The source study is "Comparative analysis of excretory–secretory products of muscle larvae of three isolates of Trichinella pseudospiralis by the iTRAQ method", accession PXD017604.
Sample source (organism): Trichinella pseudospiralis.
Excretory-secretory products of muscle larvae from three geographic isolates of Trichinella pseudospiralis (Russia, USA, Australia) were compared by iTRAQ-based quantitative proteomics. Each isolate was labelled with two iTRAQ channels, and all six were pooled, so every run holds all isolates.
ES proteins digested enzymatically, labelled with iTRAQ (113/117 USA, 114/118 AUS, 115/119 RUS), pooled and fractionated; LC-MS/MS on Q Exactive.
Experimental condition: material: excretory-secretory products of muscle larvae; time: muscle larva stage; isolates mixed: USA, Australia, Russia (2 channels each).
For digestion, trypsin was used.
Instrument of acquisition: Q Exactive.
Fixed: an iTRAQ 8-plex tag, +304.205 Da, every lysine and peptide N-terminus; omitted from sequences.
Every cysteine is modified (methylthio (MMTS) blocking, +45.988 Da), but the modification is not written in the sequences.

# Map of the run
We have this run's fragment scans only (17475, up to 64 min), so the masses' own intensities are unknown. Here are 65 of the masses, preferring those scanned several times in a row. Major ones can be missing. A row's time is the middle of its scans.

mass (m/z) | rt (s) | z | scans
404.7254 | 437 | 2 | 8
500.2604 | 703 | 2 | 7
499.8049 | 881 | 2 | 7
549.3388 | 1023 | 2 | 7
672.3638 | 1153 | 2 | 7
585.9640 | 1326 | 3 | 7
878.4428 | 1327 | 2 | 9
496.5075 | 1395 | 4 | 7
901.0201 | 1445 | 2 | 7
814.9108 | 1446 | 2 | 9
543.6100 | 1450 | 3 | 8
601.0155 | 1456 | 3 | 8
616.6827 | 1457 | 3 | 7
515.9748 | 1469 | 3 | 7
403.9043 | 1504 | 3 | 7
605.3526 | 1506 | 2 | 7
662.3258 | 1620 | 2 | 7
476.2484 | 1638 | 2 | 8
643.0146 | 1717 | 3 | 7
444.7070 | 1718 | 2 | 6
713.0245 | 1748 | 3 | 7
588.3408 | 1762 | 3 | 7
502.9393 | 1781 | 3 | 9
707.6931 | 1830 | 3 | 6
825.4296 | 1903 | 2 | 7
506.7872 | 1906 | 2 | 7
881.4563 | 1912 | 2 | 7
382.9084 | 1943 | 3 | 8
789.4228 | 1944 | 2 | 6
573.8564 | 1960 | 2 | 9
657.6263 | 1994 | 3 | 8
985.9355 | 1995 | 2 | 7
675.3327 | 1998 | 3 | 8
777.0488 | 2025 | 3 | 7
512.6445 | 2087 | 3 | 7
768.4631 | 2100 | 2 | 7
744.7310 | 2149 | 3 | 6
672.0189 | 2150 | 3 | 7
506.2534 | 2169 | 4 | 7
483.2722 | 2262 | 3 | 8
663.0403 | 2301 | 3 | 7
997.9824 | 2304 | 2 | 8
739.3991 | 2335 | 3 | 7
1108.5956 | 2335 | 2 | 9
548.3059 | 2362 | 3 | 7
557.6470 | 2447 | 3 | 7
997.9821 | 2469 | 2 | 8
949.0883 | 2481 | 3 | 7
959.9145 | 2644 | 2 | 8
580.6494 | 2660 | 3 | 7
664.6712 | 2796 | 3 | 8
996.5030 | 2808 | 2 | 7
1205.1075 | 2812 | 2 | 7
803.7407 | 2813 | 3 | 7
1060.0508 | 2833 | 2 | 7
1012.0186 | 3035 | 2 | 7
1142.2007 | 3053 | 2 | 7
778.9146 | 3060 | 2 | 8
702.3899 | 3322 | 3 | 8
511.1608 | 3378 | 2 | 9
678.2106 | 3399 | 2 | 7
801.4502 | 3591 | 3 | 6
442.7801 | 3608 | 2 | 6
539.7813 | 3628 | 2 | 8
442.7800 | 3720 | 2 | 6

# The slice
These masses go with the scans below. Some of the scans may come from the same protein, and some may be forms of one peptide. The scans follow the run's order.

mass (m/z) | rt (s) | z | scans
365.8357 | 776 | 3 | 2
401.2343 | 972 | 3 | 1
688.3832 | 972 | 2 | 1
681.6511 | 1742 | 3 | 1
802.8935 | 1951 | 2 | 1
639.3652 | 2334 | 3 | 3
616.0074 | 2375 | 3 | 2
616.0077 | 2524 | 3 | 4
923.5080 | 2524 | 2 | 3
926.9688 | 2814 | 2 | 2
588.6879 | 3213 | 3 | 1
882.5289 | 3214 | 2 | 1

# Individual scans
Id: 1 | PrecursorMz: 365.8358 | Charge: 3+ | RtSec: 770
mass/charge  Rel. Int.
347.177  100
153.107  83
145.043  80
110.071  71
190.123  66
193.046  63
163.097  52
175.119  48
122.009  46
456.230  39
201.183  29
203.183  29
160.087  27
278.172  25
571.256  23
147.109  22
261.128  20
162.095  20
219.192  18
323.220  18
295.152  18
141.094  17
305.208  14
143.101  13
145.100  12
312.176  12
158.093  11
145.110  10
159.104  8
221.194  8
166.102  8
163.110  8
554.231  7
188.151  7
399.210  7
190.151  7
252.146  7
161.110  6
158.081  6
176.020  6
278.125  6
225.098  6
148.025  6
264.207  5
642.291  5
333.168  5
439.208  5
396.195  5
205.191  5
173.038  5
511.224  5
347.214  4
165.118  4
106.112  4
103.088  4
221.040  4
Fragment annotation:
110.071  imm(H)
175.119  y1
456.230  y4
571.256  y5
295.152  y2-NH3
312.176  y2
158.093  y1-NH3
554.231  y5-NH3
399.210  y3
642.291  y6
439.208  y4-NH3
Peptide: CADGSHR (99%)

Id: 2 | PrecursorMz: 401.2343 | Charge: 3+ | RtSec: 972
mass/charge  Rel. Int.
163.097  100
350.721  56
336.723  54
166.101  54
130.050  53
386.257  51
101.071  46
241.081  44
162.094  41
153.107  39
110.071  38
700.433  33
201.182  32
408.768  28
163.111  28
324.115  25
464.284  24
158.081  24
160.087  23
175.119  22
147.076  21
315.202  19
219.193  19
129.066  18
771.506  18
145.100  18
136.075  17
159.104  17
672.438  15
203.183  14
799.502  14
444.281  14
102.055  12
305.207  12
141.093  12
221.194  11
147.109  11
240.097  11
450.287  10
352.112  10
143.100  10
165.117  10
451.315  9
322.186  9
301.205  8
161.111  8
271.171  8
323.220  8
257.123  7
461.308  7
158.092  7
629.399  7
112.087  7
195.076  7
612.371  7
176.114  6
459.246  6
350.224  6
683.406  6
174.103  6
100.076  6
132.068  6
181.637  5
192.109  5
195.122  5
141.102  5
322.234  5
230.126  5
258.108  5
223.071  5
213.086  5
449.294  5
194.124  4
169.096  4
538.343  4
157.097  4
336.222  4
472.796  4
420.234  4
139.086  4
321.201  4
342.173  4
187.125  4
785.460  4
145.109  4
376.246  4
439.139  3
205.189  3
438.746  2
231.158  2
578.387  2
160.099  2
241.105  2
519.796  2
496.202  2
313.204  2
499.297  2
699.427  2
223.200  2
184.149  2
Fragment annotation:
350.721  b4++
130.050  y1-NH3
101.071  imm(Q)
700.433  b4
464.284  b6++
147.076  y1
315.202  b3++
129.066  y1-H2O
771.506  a5
672.438  a4
799.502  b5
305.207  cleaved tag
271.171  b2-NH3++
257.123  y2-H2O
461.308  b1
629.399  b3
112.087  imm(R-NH3)
612.371  b3-NH3
683.406  b4-NH3
258.108  y2-NH3
231.158  b1++
519.796  b7-NH3++
Peptide: RPAAVQQQ (98%)

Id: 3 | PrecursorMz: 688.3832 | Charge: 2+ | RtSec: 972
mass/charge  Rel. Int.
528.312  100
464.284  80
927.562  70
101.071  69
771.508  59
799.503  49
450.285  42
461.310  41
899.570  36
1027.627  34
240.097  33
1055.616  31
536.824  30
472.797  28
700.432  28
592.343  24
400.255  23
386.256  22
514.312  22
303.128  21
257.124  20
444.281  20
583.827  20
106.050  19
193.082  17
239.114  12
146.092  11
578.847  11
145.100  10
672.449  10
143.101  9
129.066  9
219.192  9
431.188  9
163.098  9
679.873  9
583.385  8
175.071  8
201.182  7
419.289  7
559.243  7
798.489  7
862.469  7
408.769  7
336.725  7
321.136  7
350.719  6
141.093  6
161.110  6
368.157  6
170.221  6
Against scan 2, the neutral mass is about 174.07 Da heavier. Shared peaks include scan 2's b1, b4, b5 and b6++.
Fragment annotation:
528.312  b7++
464.284  b6++
927.562  b6
101.071  imm(Q)
771.508  a5
799.503  b5
461.310  b1
899.570  a6
1027.627  a7
1055.616  b7
700.432  b4
592.343  b8++
400.255  b5++
303.128  y3-H2O
257.124  internal QQ
583.827  b8-NH3++
106.050  y1
193.082  y2
431.188  y4-H2O
679.873  parent-NH3++
175.071  y2-H2O
559.243  y5-H2O
321.136  y3
Peptide: RPAAVQQQSS (99%)

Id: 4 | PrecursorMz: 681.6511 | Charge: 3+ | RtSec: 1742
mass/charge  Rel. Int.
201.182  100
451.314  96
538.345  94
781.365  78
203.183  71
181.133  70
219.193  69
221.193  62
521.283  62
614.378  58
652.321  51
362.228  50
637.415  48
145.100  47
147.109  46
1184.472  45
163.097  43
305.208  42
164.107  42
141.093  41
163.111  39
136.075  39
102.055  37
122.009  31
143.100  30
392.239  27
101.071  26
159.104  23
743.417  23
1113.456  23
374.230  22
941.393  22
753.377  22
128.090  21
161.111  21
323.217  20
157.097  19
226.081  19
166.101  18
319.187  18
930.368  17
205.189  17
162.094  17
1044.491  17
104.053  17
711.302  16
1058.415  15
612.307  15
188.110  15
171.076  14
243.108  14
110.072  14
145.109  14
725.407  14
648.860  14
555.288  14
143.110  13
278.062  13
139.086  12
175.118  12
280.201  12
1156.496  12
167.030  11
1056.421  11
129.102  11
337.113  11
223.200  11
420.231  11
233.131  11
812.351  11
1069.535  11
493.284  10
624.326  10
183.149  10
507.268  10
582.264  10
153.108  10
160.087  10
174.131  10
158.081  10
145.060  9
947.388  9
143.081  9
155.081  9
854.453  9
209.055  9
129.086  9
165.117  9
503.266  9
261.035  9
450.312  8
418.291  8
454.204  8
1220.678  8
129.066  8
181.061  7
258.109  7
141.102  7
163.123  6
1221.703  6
Fragment annotation:
451.314  y1
781.365  b4
521.283  b2
614.378  y2
652.321  b3
305.208  cleaved tag
136.075  imm(Y)
102.055  imm(E)
392.239  b1
101.071  imm(Q)
743.417  y3
930.368  b5
104.053  imm(M)
1058.415  b6
725.407  y3-H2O
493.284  a2
624.326  a3
854.453  y4-NH3
503.266  b2-H2O
Peptide: SEMECQNQEYK (99%)

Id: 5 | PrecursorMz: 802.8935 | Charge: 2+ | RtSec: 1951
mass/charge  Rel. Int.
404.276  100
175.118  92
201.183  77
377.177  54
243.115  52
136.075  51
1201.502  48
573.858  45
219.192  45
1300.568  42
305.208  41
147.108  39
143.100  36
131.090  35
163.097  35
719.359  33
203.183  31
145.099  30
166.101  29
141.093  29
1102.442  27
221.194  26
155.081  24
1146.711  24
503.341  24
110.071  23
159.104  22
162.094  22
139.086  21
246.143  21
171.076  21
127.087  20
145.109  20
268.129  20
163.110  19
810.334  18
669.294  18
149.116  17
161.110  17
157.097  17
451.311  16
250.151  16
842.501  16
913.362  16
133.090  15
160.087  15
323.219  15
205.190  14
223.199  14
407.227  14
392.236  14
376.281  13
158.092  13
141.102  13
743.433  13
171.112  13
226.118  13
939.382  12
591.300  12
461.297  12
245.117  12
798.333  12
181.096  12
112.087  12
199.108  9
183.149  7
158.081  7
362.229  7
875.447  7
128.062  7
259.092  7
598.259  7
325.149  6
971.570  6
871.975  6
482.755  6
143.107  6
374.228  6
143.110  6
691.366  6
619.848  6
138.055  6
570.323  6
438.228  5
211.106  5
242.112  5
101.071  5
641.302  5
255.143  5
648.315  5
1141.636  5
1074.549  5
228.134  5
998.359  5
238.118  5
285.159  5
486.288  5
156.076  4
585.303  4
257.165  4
Fragment annotation:
404.276  b1
175.118  y1
377.177  y3
136.075  imm(Y)
1201.502  y10
1102.442  y9
503.341  b2
810.334  y7
376.281  a1
158.092  y1-NH3
939.382  y8
112.087  imm(R-NH3)
Peptide: VVYEGNFDSDR (99%)

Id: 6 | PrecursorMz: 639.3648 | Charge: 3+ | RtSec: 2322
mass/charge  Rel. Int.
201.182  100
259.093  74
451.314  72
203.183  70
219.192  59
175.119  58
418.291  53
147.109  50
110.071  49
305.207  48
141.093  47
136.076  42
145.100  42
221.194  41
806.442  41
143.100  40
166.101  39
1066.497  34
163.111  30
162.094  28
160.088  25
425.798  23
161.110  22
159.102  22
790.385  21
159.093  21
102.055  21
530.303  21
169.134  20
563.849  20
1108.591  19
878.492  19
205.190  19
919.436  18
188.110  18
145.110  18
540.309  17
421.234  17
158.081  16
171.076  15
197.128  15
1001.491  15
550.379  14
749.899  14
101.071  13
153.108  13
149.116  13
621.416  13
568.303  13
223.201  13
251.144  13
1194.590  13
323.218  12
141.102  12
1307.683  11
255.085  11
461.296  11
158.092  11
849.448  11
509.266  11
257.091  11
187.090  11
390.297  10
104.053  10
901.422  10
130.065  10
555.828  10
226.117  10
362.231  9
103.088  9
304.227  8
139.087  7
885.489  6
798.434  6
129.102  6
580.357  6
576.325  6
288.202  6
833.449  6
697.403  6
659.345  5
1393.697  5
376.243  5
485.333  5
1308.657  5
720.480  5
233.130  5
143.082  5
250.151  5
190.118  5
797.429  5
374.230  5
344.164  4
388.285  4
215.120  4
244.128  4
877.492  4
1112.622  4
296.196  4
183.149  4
Fragment annotation:
175.119  y1
418.291  b1
806.442  b8-NH3++
1066.497  y8
425.798  b2++
790.385  y6
102.055  imm(E)
530.303  y4
563.849  b4++
919.436  y7
749.899  y9++
101.071  imm(Q)
158.092  y1-NH3
390.297  a1
104.053  imm(M)
901.422  y7-H2O
288.202  y2
659.345  y5
Peptide: IKFEMEQNLR (99%)

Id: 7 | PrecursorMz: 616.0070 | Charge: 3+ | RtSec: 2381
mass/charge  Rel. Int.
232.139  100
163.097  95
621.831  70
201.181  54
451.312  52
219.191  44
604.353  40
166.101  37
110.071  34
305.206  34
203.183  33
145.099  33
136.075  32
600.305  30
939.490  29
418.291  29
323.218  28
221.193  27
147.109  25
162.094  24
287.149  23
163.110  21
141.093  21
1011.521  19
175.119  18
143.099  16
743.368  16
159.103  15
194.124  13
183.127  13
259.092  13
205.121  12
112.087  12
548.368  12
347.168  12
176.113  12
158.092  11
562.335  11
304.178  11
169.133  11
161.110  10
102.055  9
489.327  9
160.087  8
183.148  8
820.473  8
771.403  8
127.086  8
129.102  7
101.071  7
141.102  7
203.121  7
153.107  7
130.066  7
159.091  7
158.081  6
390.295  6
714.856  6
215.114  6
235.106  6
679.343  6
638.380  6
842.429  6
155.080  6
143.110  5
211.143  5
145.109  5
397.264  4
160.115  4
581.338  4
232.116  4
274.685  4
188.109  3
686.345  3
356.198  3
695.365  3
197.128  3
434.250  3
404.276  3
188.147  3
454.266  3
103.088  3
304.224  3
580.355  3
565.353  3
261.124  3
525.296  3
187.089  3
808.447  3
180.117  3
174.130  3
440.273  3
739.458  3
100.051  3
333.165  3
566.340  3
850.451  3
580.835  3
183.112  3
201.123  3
Fragment annotation:
232.139  y2
621.831  y11++
604.353  b3
939.490  y9
418.291  b1
175.119  y1
743.368  y7
112.087  imm(R-NH3)
347.168  y3
158.092  y1-NH3
102.055  imm(E)
489.327  b2
390.295  a1
714.856  y13++
215.114  y2-NH3
679.343  y12++
842.429  y8
581.338  b8++ iso1
686.345  y6
454.266  b5++
580.835  b8++
Peptide: IAN[Deamidated]FRPVGPLEN[Deamidated]GR (99%)

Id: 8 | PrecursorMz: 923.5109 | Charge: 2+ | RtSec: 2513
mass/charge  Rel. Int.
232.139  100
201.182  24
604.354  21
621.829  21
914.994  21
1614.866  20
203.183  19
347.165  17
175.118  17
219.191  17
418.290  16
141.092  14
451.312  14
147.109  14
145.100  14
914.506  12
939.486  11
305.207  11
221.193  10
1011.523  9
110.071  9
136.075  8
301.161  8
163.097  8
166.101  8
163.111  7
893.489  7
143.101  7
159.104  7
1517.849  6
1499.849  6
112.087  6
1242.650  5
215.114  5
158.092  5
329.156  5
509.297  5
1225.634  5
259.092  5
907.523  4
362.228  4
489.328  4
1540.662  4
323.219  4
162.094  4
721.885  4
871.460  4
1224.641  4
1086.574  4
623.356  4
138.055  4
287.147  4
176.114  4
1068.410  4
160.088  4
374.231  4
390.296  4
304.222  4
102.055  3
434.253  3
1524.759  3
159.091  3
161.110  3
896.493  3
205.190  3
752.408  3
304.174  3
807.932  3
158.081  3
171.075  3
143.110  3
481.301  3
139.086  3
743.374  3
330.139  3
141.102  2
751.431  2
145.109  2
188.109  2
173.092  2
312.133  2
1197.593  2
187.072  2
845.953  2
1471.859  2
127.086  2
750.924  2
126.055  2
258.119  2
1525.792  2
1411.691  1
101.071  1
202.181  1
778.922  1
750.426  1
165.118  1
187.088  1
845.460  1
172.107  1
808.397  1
Same neutral mass as scan 7, in a different charge state, but 2 min later. Recurring here: that scan's b2, b3, y1, y2, y3, y7, y9 and y11++.
Fragment annotation:
232.139  y2
604.354  b3
621.829  y11++
914.994  parent-NH3++
1614.866  b12
347.165  y3
175.118  y1
418.290  b1
914.506  parent-H2O++
939.486  y9
1499.849  b11
112.087  imm(R-NH3)
1242.650  y11
215.114  y2-NH3
158.092  y1-NH3
329.156  y3-H2O
1225.634  y11-NH3
907.523  b5
489.328  b2
1224.641  y11-H2O
390.296  a1
102.055  imm(E)
304.174  internal FR
807.932  b12++
743.374  y7
330.139  y3-NH3
751.431  b4
187.072  internal AN[Deamidated]
750.924  b11++ iso1
1411.691  y13-NH3
750.426  b11++
Peptide: IAN[Deamidated]FRPVGPLEN[Deamidated]GR (99%)

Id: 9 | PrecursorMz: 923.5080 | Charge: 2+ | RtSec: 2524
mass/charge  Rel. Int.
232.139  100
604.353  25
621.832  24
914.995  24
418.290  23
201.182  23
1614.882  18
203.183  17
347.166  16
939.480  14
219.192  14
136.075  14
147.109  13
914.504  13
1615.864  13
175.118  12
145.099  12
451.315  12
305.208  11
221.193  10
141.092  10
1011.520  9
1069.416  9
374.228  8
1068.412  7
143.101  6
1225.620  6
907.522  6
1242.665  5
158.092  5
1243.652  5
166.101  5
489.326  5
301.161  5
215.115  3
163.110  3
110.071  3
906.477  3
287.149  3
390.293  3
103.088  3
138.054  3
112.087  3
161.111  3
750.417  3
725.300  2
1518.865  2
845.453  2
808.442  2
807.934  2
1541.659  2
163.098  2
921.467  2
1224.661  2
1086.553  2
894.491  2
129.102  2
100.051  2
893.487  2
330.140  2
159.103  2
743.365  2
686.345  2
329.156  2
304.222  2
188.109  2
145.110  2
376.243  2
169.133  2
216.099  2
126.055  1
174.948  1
Same neutral mass as scan 7, in a different charge state, but 2 min later. Shared peaks include that scan's b3, y1, y2, y3, y6, y7, y9 and y11++.
Fragment annotation:
232.139  y2
604.353  b3
621.832  y11++
914.995  parent-NH3++
418.290  b1
1614.882  b12
347.166  y3
939.480  y9
914.504  parent-H2O++
175.118  y1
1225.620  y11-NH3
907.522  b5
1242.665  y11
158.092  y1-NH3
489.326  b2
215.115  y2-NH3
390.293  a1
112.087  imm(R-NH3)
750.417  b11++
808.442  b12++ iso1
807.934  b12++
921.467  y9-H2O
1224.661  y11-H2O
330.140  y3-NH3
743.365  y7
686.345  y6
329.156  y3-H2O
Peptide: IAN[Deamidated]FRPVGPLEN[Deamidated]GR (99%)

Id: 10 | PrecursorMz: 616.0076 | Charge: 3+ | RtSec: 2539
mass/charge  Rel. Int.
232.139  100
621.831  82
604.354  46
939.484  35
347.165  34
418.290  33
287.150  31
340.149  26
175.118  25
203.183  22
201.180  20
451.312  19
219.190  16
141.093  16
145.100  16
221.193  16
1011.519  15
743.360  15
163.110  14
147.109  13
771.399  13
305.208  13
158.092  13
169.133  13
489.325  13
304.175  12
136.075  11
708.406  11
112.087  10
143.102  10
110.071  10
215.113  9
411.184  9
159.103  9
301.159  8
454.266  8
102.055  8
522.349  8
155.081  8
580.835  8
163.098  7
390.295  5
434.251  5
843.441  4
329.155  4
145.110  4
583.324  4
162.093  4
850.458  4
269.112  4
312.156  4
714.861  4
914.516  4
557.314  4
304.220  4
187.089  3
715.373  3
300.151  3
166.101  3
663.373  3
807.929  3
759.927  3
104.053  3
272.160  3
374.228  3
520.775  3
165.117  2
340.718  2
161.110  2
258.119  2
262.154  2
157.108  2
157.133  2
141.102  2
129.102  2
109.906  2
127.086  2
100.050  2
The same neutral mass as scan 9, in a different charge state and at about the same time. The peaks in common include that scan's b3, b12++, y1, y2, y3, y7, y9 and y11++.
Fragment annotation:
232.139  y2
621.831  y11++
604.354  b3
939.484  y9
347.165  y3
418.290  b1
175.118  y1
743.360  y7
305.208  cleaved tag
158.092  y1-NH3
489.325  b2
304.175  internal FR
112.087  imm(R-NH3)
215.113  y2-NH3
454.266  b5++
102.055  imm(E)
155.081  internal GP
580.835  b8++
390.295  a1
329.155  y3-H2O
714.861  y13++
807.929  b12++
157.108  y1-H2O
127.086  internal GP-CO
Peptide: IAN[Deamidated]FRPVGPLEN[Deamidated]GR (99%)

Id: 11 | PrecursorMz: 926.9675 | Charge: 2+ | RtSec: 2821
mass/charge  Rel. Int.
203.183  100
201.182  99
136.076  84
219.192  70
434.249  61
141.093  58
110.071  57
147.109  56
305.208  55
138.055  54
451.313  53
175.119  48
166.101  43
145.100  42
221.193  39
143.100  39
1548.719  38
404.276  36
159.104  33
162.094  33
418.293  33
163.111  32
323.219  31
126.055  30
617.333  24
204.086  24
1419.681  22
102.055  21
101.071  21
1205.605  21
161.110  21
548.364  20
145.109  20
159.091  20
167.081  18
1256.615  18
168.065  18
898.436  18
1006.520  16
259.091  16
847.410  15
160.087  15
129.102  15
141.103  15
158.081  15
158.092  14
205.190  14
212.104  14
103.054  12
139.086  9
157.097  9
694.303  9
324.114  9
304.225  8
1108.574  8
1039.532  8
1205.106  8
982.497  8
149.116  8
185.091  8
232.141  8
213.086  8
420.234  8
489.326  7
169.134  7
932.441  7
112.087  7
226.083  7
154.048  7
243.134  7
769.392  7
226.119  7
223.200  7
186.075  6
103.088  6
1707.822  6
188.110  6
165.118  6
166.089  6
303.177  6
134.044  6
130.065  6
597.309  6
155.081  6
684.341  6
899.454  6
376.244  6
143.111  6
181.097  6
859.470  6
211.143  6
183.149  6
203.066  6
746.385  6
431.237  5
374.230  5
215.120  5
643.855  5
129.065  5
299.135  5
Fragment annotation:
136.076  imm(Y)
434.249  b1
175.119  y1
617.333  y5
1419.681  y11
102.055  imm(E)
101.071  imm(Q)
1256.615  y10
1006.520  y8
847.410  b4
158.092  y1-NH3
112.087  imm(R-NH3)
303.177  y2
597.309  b2
684.341  b3
859.470  y7
746.385  y6
431.237  y3
Peptide: EYSYFLESVQQR (99%)

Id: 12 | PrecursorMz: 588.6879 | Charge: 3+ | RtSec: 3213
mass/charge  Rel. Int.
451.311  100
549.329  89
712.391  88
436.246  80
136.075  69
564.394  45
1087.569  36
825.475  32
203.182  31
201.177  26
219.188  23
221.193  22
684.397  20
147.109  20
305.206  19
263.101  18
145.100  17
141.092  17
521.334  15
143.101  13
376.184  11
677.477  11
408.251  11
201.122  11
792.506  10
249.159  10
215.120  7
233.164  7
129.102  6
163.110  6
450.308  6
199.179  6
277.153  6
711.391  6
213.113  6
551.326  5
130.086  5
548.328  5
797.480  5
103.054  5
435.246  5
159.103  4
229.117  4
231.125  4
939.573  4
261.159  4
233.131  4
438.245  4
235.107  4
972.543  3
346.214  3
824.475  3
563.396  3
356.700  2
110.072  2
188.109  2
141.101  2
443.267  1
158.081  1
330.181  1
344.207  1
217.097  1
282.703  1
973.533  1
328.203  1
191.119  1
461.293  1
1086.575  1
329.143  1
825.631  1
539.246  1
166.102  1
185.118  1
Fragment annotation:
451.311  y1
549.329  b2
712.391  b3
436.246  b1
136.075  imm(Y)
564.394  y2
1087.569  b6
825.475  b4
684.397  a3
263.101  internal FD
521.334  a2
376.184  internal LFD
677.477  y3
408.251  a1
201.122  internal DL-CO
792.506  y4
249.159  internal LY-CO
277.153  internal LY
797.480  a4
229.117  internal DL
939.573  y5
235.107  internal FD-CO
972.543  b5
282.703  y2++
539.246  internal YLFD
Peptide: MLYLFDLIK (99%)

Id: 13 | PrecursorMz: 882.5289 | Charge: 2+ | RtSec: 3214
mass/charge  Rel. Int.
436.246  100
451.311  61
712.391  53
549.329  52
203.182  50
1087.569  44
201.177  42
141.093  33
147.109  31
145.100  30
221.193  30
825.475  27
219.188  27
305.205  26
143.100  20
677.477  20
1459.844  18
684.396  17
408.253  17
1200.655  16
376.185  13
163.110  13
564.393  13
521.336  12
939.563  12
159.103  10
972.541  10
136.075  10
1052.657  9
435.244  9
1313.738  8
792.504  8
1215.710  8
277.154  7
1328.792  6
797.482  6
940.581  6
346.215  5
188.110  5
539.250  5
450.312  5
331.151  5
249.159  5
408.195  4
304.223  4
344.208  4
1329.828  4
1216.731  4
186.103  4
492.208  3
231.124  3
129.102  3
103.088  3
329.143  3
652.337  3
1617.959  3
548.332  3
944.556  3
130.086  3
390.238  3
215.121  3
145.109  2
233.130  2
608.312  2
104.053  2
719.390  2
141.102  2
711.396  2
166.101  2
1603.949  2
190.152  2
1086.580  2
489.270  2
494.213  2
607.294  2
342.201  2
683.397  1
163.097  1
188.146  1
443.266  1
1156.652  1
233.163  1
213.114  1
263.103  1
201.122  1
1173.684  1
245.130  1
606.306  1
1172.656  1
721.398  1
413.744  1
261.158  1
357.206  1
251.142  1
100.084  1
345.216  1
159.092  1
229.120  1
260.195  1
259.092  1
The same neutral mass as scan 12, in a different charge state and at about the same time. Recurring here: that scan's b4, b5, b6, y1, y2, y3, y4 and y5.
Fragment annotation:
436.246  b1
451.311  y1
712.391  b3
549.329  b2
1087.569  b6
825.475  b4
677.477  y3
684.396  a3
408.253  a1
1200.655  b7
564.393  y2
521.336  a2
939.563  y5
972.541  b5
136.075  imm(Y)
1052.657  y6
1313.738  b8
792.504  y4
1215.710  y7
1328.792  y8
797.482  a4
104.053  imm(M)
233.163  internal LF-CO
1172.656  a7
261.158  internal LF
Peptide: MLYLFDLIK (99%)

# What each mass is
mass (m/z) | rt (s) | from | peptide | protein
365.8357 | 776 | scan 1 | CADGSHR | Uncharacterized protein (A0A0V1FH70)
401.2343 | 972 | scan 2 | RPAAVQQQ | Uncharacterized protein (A0A0V1FH70)
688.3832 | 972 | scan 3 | RPAAVQQQSS | Uncharacterized protein (A0A0V1FH70)
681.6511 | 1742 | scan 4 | SEMECQNQEYK | -
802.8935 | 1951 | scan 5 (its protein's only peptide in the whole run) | VVYEGNFDSDR | PDIA3 (rests on one peptide)
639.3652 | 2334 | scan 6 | IKFEMEQNLR | KRT9 of Homo sapiens (or a close relative), a contaminant
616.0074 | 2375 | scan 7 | IAN[Deamidated]FRPVGPLEN[Deamidated]GR | Uncharacterized protein (A0A0V1FH70)
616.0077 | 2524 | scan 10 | IAN[Deamidated]FRPVGPLEN[Deamidated]GR | Uncharacterized protein (A0A0V1FH70)
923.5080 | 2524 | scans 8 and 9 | IAN[Deamidated]FRPVGPLEN[Deamidated]GR | Uncharacterized protein (A0A0V1FH70)
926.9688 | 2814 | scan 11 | EYSYFLESVQQR | Uncharacterized protein (A0A0V1FH70)
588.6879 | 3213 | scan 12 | MLYLFDLIK | Uncharacterized protein (A0A0V1FH70)
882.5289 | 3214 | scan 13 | MLYLFDLIK | Uncharacterized protein (A0A0V1FH70)

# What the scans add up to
- Scans 1, 2, 3, 7, 8, 9, 10, 11, 12 and 13: 6 peptides of Uncharacterized protein (T4A_9511, A0A0V1FH70). These scans cover residues 163-174, 180-202, 245-251 and 254-263 of its 288 residues.